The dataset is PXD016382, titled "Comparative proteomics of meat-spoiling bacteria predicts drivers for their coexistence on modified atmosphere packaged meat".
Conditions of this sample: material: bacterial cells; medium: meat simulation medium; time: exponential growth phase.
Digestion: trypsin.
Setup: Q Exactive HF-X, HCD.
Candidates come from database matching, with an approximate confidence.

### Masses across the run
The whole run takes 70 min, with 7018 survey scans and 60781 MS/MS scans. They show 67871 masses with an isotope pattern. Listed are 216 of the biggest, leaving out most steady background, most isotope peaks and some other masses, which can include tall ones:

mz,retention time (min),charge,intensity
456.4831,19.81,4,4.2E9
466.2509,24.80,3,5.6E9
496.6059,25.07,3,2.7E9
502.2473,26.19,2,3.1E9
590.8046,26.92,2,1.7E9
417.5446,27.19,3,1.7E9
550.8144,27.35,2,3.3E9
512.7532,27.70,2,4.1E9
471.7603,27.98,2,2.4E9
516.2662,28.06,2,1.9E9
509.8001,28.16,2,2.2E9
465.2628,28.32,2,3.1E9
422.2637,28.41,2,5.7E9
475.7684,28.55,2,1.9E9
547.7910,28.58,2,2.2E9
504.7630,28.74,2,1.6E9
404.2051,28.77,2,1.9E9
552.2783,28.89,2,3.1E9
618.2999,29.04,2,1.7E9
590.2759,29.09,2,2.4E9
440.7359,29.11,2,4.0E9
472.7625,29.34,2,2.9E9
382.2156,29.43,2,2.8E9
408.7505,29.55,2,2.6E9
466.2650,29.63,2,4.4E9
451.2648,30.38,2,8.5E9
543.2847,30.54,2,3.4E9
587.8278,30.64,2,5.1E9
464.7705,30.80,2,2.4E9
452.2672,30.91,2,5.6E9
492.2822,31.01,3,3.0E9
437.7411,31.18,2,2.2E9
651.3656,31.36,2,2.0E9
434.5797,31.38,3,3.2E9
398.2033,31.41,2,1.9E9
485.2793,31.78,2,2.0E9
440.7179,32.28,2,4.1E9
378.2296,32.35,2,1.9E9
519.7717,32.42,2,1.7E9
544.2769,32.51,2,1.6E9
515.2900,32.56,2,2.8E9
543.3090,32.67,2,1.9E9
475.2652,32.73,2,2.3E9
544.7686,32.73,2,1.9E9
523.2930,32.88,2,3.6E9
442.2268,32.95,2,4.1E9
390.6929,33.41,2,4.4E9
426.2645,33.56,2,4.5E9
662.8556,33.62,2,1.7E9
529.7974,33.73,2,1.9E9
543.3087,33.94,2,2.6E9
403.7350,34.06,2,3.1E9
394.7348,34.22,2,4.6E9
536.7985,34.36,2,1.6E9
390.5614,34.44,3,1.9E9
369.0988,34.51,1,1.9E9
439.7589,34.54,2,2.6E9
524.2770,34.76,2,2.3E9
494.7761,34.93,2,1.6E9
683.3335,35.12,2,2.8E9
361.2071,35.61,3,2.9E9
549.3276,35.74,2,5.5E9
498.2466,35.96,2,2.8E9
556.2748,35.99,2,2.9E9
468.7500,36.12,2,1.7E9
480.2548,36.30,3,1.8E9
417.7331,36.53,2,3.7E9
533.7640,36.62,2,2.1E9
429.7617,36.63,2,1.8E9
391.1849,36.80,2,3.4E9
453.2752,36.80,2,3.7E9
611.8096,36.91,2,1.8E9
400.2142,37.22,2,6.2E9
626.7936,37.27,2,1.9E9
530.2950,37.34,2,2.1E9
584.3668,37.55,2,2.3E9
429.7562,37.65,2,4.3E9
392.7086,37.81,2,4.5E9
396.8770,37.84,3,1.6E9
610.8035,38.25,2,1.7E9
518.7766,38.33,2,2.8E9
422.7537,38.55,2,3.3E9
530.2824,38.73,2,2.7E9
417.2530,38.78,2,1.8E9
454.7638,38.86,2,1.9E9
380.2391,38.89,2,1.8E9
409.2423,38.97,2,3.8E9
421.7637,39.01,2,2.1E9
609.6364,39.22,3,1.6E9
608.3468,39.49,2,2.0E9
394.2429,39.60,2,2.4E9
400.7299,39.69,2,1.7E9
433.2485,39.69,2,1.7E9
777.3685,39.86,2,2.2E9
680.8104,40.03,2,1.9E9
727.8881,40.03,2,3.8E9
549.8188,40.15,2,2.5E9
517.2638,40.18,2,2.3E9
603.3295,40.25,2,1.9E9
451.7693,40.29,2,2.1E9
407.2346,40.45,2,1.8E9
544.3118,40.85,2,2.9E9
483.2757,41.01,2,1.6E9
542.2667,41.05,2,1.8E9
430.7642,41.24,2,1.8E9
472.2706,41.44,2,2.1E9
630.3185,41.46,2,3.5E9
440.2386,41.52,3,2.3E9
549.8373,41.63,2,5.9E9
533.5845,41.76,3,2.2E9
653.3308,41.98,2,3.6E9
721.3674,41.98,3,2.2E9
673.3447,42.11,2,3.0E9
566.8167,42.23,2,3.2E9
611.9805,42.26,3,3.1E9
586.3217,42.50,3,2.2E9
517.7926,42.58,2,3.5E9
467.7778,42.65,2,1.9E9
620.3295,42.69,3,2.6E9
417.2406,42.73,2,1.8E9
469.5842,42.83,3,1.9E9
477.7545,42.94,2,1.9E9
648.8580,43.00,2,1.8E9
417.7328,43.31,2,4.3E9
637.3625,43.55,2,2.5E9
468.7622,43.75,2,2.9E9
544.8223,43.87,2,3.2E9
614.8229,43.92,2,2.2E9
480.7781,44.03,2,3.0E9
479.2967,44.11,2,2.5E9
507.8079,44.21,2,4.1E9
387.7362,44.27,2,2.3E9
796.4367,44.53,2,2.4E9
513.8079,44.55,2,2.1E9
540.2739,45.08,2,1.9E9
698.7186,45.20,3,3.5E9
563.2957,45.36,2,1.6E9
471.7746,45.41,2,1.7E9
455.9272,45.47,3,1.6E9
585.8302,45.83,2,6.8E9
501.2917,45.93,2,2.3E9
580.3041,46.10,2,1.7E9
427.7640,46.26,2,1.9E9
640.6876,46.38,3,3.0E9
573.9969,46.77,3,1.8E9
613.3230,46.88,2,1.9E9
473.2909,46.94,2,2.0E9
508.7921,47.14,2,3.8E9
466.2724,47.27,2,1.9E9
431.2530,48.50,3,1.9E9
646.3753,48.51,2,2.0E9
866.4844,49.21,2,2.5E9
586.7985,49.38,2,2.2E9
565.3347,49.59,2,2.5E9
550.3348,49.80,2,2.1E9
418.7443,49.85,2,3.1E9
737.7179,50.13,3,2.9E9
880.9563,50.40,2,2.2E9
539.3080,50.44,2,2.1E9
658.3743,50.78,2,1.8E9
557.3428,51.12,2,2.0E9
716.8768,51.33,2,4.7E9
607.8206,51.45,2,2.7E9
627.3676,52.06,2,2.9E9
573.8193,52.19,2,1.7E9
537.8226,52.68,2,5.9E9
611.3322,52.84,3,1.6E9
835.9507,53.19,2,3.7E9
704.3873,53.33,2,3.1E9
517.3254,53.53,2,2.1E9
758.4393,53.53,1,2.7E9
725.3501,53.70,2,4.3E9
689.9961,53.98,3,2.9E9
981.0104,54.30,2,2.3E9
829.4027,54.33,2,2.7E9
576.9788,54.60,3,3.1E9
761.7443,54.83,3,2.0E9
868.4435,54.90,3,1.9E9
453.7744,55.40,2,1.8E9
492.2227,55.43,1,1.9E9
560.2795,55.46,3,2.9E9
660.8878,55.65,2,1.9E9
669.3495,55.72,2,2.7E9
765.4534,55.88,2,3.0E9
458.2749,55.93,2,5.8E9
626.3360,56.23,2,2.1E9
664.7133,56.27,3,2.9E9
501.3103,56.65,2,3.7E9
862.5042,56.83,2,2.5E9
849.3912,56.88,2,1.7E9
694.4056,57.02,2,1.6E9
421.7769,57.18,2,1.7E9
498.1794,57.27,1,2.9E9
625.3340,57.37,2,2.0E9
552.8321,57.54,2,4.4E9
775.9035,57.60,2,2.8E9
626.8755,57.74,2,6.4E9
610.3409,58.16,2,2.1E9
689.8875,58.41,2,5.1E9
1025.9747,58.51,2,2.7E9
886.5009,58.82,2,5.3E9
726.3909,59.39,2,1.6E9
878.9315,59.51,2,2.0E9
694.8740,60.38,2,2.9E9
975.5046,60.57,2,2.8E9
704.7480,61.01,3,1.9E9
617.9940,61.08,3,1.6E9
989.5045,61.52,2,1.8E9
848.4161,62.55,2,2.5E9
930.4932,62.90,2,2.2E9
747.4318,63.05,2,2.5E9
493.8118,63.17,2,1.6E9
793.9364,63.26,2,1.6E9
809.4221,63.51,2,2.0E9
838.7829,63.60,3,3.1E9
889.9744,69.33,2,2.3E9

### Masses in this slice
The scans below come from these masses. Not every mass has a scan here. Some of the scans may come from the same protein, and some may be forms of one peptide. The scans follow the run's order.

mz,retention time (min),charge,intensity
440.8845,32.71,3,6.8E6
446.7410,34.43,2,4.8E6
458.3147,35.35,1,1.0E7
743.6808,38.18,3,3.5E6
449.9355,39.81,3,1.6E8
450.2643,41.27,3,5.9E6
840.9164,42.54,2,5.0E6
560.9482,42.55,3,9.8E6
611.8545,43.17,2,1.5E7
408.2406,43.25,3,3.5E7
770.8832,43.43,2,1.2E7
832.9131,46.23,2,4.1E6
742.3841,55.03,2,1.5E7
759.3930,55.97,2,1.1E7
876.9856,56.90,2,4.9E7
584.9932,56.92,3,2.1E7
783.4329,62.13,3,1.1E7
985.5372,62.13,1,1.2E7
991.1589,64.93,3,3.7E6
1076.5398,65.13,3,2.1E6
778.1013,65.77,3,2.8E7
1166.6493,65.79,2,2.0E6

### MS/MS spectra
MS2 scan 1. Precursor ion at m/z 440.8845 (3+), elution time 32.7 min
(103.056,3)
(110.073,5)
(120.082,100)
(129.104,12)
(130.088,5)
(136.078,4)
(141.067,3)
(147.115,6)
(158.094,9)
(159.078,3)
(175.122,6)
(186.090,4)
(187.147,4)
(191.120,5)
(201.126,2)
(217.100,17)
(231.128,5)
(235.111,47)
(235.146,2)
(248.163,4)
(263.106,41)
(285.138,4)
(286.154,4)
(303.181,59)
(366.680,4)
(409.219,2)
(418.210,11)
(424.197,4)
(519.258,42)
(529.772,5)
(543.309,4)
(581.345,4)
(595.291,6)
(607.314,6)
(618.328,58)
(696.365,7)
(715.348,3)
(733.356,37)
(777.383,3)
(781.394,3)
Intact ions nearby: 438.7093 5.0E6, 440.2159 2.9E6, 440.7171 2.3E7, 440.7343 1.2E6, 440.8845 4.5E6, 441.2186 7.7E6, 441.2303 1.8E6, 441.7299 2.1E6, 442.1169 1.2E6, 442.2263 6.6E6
Hits: {"DFDAKHPTFDK": "probable"}
Fragment assignments: y1 (147.115) | y5 (607.314) | y9^2 (529.772) | b2 (263.106) | y1-18 (129.104) | y1-17 (130.088) | a2 (235.111) | immonium H (110.073) | immonium F (120.082)

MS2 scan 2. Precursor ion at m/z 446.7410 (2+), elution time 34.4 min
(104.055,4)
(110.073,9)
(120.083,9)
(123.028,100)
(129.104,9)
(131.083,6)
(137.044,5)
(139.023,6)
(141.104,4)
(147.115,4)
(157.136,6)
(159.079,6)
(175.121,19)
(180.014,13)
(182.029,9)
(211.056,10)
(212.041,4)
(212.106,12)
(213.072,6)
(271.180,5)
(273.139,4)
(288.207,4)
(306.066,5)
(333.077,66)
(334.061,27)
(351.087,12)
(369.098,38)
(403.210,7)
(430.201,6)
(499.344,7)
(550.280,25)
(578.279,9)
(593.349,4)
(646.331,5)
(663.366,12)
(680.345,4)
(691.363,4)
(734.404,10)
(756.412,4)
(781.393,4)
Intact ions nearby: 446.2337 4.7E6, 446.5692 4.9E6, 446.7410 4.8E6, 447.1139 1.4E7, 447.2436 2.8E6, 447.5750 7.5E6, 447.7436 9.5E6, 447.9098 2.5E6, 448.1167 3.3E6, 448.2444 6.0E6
Hits: {"ASALFNNR": "confident"}
Fragment assignments: y1 (175.121) | y3 (403.210) | y4 (550.280) | y5 (663.366) | y6 (734.404) | b2 (159.079) | b3-18 (212.106) | a2 (131.083) | immonium F (120.083)

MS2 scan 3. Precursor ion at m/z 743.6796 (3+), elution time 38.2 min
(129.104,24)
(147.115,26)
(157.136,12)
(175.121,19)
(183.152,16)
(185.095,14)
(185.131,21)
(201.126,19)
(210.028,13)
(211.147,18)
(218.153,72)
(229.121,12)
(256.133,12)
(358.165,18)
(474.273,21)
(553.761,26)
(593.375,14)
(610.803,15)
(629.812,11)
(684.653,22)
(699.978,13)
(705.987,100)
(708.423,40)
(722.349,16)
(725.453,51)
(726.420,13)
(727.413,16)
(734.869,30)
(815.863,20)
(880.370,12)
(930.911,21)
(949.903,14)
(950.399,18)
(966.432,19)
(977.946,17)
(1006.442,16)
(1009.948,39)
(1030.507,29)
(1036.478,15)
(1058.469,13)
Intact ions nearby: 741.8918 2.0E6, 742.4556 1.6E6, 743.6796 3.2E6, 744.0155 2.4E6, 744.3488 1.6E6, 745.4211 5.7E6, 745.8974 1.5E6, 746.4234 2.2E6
Hits: {"IPSATEAGM(diox)TAAEDTRDFDAK": "unlikely"}
Fragment assignments: y1 (147.115) | y2 (218.153) | y15^2 (815.863) | y17^2 (930.911) | y18^2 (966.432) | y19^2 (1009.948) | y20^2 (1058.469) | y20^3 (705.987) | b2 (211.147) | b19^2 (1006.442) | y1-18 (129.104) | y2-17 (201.126) | a2 (183.152) | internal-PSA (256.133)

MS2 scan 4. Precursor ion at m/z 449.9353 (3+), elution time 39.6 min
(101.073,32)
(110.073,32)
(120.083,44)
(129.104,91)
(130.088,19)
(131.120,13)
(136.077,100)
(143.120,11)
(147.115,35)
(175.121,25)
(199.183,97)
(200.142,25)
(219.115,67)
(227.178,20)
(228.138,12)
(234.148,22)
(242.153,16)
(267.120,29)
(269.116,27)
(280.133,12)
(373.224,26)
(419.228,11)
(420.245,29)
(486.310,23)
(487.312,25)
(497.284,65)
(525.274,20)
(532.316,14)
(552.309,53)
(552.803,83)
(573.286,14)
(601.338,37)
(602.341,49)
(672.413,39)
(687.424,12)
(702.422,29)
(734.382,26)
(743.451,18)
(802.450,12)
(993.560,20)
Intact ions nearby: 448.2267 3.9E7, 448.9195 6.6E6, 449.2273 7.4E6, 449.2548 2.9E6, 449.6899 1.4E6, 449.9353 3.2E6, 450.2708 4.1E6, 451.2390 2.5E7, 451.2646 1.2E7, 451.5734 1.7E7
Hits: {"LLQPGHGILNASK": "confident"}
Fragment assignments: y1 (147.115) | y2 (234.148) | y4 (419.228) | y5 (532.316) | y7 (702.422) | y8^2 (420.245) | y10 (993.560) | y10^2 (497.284) | b2 (227.178) | y1-18 (129.104) | y1-17 (130.088) | y11-18^2 (552.309) | y11-17^2 (552.803) | a2 (199.183) | internal-LN-28 (200.142) | internal-LN (228.138) | internal-LQ (242.153) | immonium Q (101.073) | immonium H (110.073)

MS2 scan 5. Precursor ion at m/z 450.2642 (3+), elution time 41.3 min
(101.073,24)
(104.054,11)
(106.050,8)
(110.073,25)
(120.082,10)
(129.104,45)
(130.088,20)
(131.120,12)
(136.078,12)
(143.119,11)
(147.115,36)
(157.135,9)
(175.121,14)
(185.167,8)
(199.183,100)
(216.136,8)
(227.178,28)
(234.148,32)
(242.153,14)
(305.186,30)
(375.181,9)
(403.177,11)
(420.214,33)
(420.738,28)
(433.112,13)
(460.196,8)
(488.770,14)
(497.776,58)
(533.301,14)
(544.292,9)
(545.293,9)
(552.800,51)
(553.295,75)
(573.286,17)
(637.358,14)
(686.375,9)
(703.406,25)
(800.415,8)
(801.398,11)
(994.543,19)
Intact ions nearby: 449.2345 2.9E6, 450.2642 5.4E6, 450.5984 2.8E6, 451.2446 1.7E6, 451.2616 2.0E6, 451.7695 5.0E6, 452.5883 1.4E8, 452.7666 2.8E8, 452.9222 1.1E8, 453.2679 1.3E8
Against scan 4, this peptide measures about 0.99 Da heavier. Recurring here: scan 4's b2, y1 and y2. Moved by the same mass, divided by the ion's charge: that scan's y4 to 420.214, y5 to 533.301, y7 to 703.406, y8^2 to 420.738, y10 to 994.543.
Hits: {"LLQPGHGILN(deam)ASK": "confident"}
Fragment assignments: y1 (147.115) | y2 (234.148) | y3 (305.186) | y4 (420.214) | y5 (533.301) | y7 (703.406) | y8^2 (420.738) | y10 (994.543) | y10^2 (497.776) | b2 (227.178) | y1-18 (129.104) | y1-17 (130.088) | y2-18 (216.136) | y10-18^2 (488.770) | y11-18^2 (552.800) | y11-17^2 (553.295) | b7-17 (686.375) | a2 (199.183) | internal-LQ (242.153) | immonium Q (101.073) | immonium H (110.073)

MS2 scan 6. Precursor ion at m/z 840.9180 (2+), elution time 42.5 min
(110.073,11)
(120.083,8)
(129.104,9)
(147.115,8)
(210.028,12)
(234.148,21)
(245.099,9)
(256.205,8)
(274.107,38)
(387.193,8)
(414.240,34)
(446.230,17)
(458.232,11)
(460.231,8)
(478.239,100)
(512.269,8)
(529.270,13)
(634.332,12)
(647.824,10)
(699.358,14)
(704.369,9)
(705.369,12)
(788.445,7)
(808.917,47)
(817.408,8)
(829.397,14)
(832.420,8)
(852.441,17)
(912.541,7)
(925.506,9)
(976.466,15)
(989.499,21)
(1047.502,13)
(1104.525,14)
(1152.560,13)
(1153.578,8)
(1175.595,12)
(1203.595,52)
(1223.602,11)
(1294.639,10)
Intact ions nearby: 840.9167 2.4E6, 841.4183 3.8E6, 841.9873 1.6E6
Hits: {"SGEIAAYHFAGVPM(ox)SK": "confident"}
Fragment assignments: y1 (147.115) | y2 (234.148) | y4 (478.239) | y6 (634.332) | y7 (705.369) | y8 (852.441) | y9 (989.499) | y10 (1152.560) | y11 (1223.602) | y12 (1294.639) | y12^2 (647.824) | y13^2 (704.369) | b3 (274.107) | b4 (387.193) | b5 (458.232) | b6 (529.270) | b8 (829.397) | b9 (976.466) | b10 (1047.502) | b11 (1104.525) | b12 (1203.595) | y1-18 (129.104) | y4-64 (414.240) | y4-18 (460.231) | y8-64 (788.445) | y9-64 (925.506) | a12 (1175.595) | precursor-64^2 (808.917) | internal-PM(ox) (245.099) | immonium H (110.073) | immonium F (120.083)

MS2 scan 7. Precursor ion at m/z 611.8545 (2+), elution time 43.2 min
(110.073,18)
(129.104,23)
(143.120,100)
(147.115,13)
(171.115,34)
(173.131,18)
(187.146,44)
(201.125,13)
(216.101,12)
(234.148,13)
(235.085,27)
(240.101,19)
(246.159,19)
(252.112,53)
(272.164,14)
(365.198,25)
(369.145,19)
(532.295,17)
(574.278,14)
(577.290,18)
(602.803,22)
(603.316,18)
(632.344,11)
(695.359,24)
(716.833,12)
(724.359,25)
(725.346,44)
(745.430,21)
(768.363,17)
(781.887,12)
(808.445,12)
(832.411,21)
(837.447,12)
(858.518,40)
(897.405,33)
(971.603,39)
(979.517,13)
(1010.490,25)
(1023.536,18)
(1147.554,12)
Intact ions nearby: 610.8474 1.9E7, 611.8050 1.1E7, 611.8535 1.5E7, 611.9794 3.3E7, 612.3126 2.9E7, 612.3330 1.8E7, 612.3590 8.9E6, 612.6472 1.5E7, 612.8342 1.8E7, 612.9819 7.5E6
Hits: {"NHLLLNEITR": "probable"}
Fragment assignments: y5 (632.344) | y6 (745.430) | y7 (858.518) | y8 (971.603) | b2 (252.112) | b3 (365.198) | b2-17 (235.085) | immonium H (110.073)
Another precursor seems to contribute: GITINTSHIEYETEAR/3 at m/z 611.98, with b2 (171.115) | y2 (246.159) | b3 (272.164) | y6 (768.363) | y7 (897.405) | y8 (1010.490) | y9 (1147.554)

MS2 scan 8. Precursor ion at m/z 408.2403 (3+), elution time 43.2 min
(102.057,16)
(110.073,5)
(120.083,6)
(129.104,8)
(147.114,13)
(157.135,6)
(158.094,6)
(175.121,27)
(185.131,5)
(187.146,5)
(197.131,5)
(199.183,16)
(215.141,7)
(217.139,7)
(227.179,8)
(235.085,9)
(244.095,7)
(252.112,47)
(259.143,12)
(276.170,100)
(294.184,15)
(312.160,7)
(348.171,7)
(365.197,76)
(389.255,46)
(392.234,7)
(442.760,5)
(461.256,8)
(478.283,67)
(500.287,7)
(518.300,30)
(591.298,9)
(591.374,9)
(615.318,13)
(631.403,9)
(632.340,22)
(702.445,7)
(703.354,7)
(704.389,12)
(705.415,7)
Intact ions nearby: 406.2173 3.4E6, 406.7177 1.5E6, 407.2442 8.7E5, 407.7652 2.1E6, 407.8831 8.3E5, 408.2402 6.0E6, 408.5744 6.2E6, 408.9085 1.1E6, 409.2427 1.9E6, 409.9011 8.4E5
Same neutral mass as scan 7, at another charge and at about the same time. Recurring here: scan 7's b2, b3 and y5.
Hits: {"NHLLLNEITR": "confident"}
Fragment assignments: y1 (175.121) | y2 (276.170) | y3 (389.255) | y4 (518.300) | y5 (632.340) | b2 (252.112) | b3 (365.197) | b4 (478.283) | b5 (591.374) | b6 (705.415) | y1-17 (158.094) | y2-17 (259.143) | y4-18 (500.287) | y5-17 (615.318) | b2-17 (235.085) | b3-17 (348.171) | b4-17 (461.256) | internal-IT-28 (187.146) | internal-IT-18 (197.131) | internal-LL-28 (199.183) | internal-IT (215.141) | internal-LL (227.179) | internal-NE (244.095) | immonium E (102.057) | immonium H (110.073)

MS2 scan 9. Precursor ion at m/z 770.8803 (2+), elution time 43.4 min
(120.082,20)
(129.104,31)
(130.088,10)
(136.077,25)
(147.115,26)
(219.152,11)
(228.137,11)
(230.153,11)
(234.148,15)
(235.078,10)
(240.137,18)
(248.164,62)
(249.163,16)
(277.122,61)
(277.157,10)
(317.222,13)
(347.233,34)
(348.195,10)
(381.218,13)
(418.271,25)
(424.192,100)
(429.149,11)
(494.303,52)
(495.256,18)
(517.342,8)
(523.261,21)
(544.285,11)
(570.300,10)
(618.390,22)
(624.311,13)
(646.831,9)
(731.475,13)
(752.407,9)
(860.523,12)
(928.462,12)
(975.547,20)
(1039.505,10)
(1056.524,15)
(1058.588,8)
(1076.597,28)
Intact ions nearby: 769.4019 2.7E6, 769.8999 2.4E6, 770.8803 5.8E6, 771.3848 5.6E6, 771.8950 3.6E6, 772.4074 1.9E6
Hits: {"ETSM(ox)TDEITVTGLK": "probable"}
Fragment assignments: y1 (147.115) | y3 (317.222) | y4 (418.271) | y5 (517.342) | y6 (618.390) | y7 (731.475) | y8 (860.523) | y9 (975.547) | y10 (1076.597) | y1-18 (129.104) | y1-17 (130.088) | y10-18 (1058.588) | y12-18^2 (646.831)
Another precursor seems to contribute: GSLNLQQQQYFSK/2 at m/z 770.90, with y2 (234.148) | y3 (381.218) | y4 (544.285) | y7 (928.462) | y8 (1056.524)

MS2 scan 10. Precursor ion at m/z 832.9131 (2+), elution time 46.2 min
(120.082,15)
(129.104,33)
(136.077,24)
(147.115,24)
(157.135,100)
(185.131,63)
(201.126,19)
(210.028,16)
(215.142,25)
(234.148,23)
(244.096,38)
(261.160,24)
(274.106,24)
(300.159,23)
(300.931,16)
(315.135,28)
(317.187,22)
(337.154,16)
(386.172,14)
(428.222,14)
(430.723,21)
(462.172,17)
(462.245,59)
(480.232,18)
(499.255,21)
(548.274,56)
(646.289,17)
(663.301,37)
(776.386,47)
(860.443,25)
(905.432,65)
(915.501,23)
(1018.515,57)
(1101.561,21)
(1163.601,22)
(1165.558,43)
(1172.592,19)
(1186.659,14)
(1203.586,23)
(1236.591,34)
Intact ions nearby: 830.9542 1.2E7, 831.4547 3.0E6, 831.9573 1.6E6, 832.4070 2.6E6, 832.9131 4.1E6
Hits: {"AIDQAM(ox)IELDGTENK selected as M+1": "probable"}
Fragment assignments: y1 (147.115) | y2 (261.160) | y5 (548.274) | y6 (663.301) | y7 (776.386) | y8 (905.432) | y9 (1018.515) | y10 (1165.558) | y11 (1236.591) | b2 (185.131) | b3 (300.159) | b4 (428.222) | b5 (499.255) | b6 (646.289) | y1-18 (129.104) | y10-64 (1101.561) | y11-64 (1172.592) | a2 (157.135) | internal-DQ (244.096) | internal-DGT (274.106) | internal-DQA (315.135) | internal-DQAM(ox) (462.172)

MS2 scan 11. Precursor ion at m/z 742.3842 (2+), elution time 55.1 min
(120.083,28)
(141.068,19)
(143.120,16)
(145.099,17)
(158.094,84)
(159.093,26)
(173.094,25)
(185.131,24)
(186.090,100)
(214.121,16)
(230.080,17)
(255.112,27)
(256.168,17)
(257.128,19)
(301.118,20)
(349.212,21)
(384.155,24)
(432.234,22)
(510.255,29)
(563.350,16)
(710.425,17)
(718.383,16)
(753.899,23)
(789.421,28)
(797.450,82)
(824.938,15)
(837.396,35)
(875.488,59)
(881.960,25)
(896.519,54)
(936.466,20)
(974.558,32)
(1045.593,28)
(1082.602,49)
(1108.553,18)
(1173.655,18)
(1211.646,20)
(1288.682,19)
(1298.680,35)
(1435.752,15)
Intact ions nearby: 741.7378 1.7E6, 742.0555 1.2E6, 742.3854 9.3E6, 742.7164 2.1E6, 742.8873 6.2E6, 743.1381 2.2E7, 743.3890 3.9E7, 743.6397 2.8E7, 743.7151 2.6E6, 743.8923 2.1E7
Hits: {"NASEWVSFTLTTK": "confident"}
Fragment assignments: y3 (349.212) | y5 (563.350) | y6 (710.425) | y7 (797.450) | y8 (896.519) | y9 (1082.602) | y10 (1211.646) | y11 (1298.680) | b2 (186.090) | b3-18 (255.112) | b4-18 (384.155) | a2 (158.094) | immonium F (120.083) | immonium W (159.093)
Another precursor seems to contribute: ATGGVHNAQVTAVNAAAFDQAVSSLRPMGK/4 at m/z 742.89, with b2 (173.094) | y4 (432.234) | y8 (875.488) | y9 (974.558) | y10 (1045.593) | y11 (1173.655) | y12 (1288.682) | y13 (1435.752)

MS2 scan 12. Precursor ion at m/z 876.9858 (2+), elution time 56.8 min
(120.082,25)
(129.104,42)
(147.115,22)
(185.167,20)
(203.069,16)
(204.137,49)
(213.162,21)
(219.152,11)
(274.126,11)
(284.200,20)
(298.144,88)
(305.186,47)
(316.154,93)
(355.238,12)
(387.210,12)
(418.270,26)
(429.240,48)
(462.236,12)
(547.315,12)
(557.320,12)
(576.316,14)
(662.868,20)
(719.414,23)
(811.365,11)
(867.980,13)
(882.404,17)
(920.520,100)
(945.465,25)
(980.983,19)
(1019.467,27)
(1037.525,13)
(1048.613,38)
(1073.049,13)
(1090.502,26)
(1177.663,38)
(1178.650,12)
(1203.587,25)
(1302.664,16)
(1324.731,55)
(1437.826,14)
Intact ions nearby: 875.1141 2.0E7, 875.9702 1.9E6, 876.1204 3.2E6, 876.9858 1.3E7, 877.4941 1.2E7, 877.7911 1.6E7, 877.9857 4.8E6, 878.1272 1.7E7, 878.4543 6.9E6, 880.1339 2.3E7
Hits: {"DSLLFEKPYLELTGK": "confident"}
Fragment assignments: y1 (147.115) | y2 (204.137) | y3 (305.186) | y4 (418.270) | y5 (547.315) | y8 (920.520) | y9 (1048.613) | y10 (1177.663) | y11 (1324.731) | y11^2 (662.868) | y12 (1437.826) | y12^2 (719.414) | b2 (203.069) | b3 (316.154) | b4 (429.240) | y1-18 (129.104) | b3-18 (298.144) | precursor-18^2 (867.980) | immonium F (120.082)
Another precursor seems to contribute: IVAAMALAGSENSLVLAHAAYDETGR/3 at m/z 877.45, with b2 (213.162) | b3 (284.200) | b4 (355.238) | y4 (462.236) | b6 (557.320) | y7 (811.365) | y8 (882.404) | y9 (1019.467) | y10 (1090.502) | y11 (1203.587) | y12 (1302.664)

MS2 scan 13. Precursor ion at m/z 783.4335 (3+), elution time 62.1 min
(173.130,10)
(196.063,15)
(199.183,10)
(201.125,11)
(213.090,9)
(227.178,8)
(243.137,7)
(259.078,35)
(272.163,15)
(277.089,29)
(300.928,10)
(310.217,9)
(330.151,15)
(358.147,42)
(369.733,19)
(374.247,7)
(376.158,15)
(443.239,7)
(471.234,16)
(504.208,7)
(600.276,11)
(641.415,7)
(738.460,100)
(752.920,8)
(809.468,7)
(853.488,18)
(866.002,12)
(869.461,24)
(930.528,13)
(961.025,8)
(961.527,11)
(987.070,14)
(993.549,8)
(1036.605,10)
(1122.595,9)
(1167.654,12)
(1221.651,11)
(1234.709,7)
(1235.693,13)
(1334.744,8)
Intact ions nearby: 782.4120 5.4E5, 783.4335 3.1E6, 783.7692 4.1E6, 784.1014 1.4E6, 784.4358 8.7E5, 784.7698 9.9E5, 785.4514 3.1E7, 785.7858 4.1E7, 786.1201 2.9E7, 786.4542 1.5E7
Hits: {"EM(ox)VLELISHLSQVDPGPINIK": "confident"}
Fragment assignments: y3 (374.247) | y7 (738.460) | y7^2 (369.733) | y8 (853.488) | y11 (1167.654) | y14^2 (752.920) | y15^2 (809.468) | y16^2 (866.002) | y17^2 (930.528) | y18^2 (987.070) | y19^2 (1036.605) | b2 (277.089) | b3 (376.158) | b2-64 (213.090) | b2-18 (259.078) | b3-18 (358.147) | b4-18 (471.234) | b5-18 (600.276) | internal-IS-28 (173.130) | internal-LI-28 (199.183) | internal-IS (201.125) | internal-LI (227.178) | internal-LE (243.137)

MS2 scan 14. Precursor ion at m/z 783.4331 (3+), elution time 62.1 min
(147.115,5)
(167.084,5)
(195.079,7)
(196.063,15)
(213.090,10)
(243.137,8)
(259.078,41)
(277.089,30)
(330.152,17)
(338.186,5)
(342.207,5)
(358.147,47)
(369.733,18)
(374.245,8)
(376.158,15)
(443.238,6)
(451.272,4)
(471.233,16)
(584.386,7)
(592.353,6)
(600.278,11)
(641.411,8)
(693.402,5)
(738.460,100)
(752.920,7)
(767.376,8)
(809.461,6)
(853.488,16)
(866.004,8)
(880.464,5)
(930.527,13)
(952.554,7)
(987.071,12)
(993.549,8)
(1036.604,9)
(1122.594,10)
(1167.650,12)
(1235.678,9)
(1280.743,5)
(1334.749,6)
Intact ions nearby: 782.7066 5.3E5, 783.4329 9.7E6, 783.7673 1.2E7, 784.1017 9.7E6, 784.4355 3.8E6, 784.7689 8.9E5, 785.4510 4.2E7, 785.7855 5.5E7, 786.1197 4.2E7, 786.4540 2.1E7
The same precursor as scan 13 and at about the same time. Shared peaks include scan 13's y8, y11, y14^2, y15^2, y16^2, y17^2, y18^2 and y19^2.
Hits: {"EM(ox)VLELISHLSQVDPGPINIK": "confident"}
Fragment assignments: y1 (147.115) | y3 (374.245) | y5 (584.386) | y6 (641.411) | y7 (738.460) | y7^2 (369.733) | y8 (853.488) | y9 (952.554) | y11 (1167.650) | y12 (1280.743) | y14^2 (752.920) | y15^2 (809.461) | y16^2 (866.004) | y17^2 (930.527) | y18^2 (987.071) | y19^2 (1036.604) | b2 (277.089) | b3 (376.158) | b2-64 (213.090) | b2-18 (259.078) | b3-18 (358.147) | b4-18 (471.233) | b5-18 (600.278) | internal-LE (243.137) | internal-ISH (338.186) | internal-VLE (342.207) | internal-LISH (451.272) | internal-PGPINI (592.353)

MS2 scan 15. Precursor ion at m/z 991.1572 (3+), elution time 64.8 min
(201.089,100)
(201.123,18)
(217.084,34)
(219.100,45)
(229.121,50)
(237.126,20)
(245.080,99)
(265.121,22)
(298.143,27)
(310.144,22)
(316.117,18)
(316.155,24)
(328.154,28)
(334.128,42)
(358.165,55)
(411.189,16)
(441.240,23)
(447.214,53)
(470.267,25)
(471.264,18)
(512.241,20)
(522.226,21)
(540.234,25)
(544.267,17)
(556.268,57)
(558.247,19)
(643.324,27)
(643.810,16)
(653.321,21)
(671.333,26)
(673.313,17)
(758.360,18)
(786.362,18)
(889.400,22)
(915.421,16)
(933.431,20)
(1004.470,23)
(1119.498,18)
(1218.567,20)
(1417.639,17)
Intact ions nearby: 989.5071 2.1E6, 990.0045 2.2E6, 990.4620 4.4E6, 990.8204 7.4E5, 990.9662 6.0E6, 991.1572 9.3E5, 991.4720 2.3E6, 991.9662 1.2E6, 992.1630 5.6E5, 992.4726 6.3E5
Hits: unassigned

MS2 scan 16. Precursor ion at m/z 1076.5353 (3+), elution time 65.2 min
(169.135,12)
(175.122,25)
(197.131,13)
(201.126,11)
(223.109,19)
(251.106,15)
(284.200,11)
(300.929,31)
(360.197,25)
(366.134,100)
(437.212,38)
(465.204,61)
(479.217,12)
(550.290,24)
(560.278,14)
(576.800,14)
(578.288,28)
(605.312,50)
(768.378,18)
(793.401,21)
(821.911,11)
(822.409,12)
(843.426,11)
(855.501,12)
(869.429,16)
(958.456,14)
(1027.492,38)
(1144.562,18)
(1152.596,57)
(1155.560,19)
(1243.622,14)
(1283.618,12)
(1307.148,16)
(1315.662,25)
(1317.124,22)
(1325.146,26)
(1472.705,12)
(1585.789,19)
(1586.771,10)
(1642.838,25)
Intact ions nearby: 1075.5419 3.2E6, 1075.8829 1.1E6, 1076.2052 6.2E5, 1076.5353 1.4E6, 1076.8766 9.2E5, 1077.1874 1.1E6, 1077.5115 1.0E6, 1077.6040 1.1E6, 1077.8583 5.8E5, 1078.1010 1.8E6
Hits: {"DRESEILDSVVN(deam)NIPVYMPYASALFNNR": "possible", "DRESEILDSVVNN(deam)IPVYMPYASALFNNR": "possible"}
Fragment assignments, assuming the first: y1 (175.122) | y4 (550.290) | y10 (1152.596) | y10^2 (576.800) | y11 (1283.618) | y14 (1642.838) | y14^2 (821.911) | b7 (843.426) | b8 (958.456) | b10 (1144.562) | b11 (1243.622) | b13 (1472.705) | b14 (1585.789) | b14^2 (793.401) | b9-18 (1027.492) | internal-PVY (360.197) | y14^2 isotope (822.409)

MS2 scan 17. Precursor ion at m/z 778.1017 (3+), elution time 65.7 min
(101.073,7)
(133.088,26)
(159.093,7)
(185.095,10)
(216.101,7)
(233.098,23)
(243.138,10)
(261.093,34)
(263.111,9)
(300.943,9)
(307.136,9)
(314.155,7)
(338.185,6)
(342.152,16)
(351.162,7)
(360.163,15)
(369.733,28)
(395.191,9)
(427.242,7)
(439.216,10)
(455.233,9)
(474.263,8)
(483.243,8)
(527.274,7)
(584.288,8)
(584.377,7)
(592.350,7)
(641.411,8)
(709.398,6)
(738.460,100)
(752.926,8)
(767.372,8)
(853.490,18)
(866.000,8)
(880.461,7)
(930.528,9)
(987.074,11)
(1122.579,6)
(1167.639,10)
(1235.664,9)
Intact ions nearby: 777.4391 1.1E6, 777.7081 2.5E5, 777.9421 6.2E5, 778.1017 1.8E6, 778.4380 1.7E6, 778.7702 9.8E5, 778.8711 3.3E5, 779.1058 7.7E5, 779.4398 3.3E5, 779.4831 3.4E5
Compared with scan 14, this peptide measures about 15.99 Da lighter. Shared peaks include that scan's y7, y7^2, y8, y11, y14^2, y16^2, y17^2 and y18^2. Shifted by that mass: that scan's b2 to 261.093, b3 to 360.163.
Hits: {"EMVLELISHLSQVDPGPINIK": "confident"}
Fragment assignments: y5 (584.377) | y6 (641.411) | y7 (738.460) | y7^2 (369.733) | y8 (853.490) | y8^2 (427.242) | y11 (1167.639) | y13^2 (709.398) | y14^2 (752.926) | y16^2 (866.000) | y17^2 (930.528) | y18^2 (987.074) | b2 (261.093) | b3 (360.163) | b3-18 (342.152) | b4-18 (455.233) | b5-18 (584.288) | a2 (233.098) | internal-SQ (216.101) | internal-LE (243.138) | internal-ISH (338.185) | internal-PGPINI (592.350) | immonium Q (101.073)

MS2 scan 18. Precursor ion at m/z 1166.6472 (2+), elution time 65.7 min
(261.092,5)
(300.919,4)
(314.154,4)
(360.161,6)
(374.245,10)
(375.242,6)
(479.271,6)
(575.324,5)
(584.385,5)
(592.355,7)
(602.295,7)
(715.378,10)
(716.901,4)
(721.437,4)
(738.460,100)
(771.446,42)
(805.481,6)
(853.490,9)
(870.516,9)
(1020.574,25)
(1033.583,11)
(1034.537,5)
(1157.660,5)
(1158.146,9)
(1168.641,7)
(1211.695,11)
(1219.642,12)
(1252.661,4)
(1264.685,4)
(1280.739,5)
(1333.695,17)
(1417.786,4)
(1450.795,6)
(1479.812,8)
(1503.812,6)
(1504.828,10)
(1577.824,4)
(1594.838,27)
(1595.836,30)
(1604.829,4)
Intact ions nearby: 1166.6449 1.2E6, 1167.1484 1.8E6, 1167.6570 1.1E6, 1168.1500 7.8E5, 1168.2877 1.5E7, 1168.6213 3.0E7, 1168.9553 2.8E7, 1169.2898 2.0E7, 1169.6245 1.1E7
The same neutral mass as scan 17, at another charge and at about the same time. Recurring here: that scan's b2, b3, y5, y7 and y8.
Hits: {"EMVLELISHLSQVDPGPINIK": "confident"}
Fragment assignments: y3 (374.245) | y5 (584.385) | y7 (738.460) | y8 (853.490) | y12 (1280.739) | y13 (1417.786) | y14 (1504.828) | b2 (261.092) | b3 (360.161) | b5 (602.295) | b6 (715.378) | b11 (1252.661) | b13 (1479.812) | b14 (1594.838) | y7-17 (721.437) | y11-18^2 (575.324) | b9-18 (1034.537) | b14-17 (1577.824) | precursor-17^2 (1158.146) | internal-PGPIN (479.271) | internal-PGPINI (592.355) | b14 isotope (1595.836)

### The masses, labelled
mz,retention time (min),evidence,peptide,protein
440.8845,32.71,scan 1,DFDAKHPTFDK,Oleate hydratase (A0ABM9V284)
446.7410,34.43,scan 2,ASALFNNR,Oleate hydratase (A0ABM9V284)
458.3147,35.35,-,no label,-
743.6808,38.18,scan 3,IPSATEAGM(diox)TAAEDTRDFDAK (only a guess),"Oleate hydratase (A0ABM9V284), if the peptide is right"
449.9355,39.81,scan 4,LLQPGHGILNASK,Oleate hydratase (A0ABM9V284)
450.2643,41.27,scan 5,LLQPGHGILN(deam)ASK,Oleate hydratase (A0ABM9V284)
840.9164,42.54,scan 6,SGEIAAYHFAGVPM(ox)SK,Oleate hydratase (A0ABM9V284)
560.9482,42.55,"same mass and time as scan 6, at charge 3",SGEIAAYHFAGVPM(ox)SK,Oleate hydratase (A0ABM9V284)
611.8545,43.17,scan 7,NHLLLNEITR,Oleate hydratase (A0ABM9V284)
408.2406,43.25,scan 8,NHLLLNEITR,Oleate hydratase (A0ABM9V284)
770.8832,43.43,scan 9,ETSM(ox)TDEITVTGLK,Oleate hydratase (A0ABM9V284)
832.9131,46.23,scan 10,AIDQAM(ox)IELDGTENK selected as M+1,eno
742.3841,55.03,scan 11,NASEWVSFTLTTK,Oleate hydratase (A0ABM9V284)
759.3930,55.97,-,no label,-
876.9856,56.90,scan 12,DSLLFEKPYLELTGK,Oleate hydratase (A0ABM9V284)
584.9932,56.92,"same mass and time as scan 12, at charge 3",DSLLFEKPYLELTGK,Oleate hydratase (A0ABM9V284)
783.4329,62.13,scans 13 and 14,EM(ox)VLELISHLSQVDPGPINIK,Oleate hydratase (A0ABM9V284)
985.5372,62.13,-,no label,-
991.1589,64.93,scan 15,no label,-
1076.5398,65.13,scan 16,DRESEILDSVVN(deam)NIPVYMPYASALFNNR (site uncertain),Oleate hydratase (A0ABM9V284)
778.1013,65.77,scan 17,EMVLELISHLSQVDPGPINIK,Oleate hydratase (A0ABM9V284)
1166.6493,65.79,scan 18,EMVLELISHLSQVDPGPINIK,Oleate hydratase (A0ABM9V284)

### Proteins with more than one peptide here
- Scans 1, 2, 4, 5, 6, 7, 8, 9, 11, 12, 13, 14, 16, 17 and 18: 10 peptides of Oleate hydratase (C122C_0395, A0ABM9V284). These scans cover residues 108-118, 121-133, 256-269, 343-365, 424-487 and 526-541 of its 564 residues. Scan 3 may belong here too.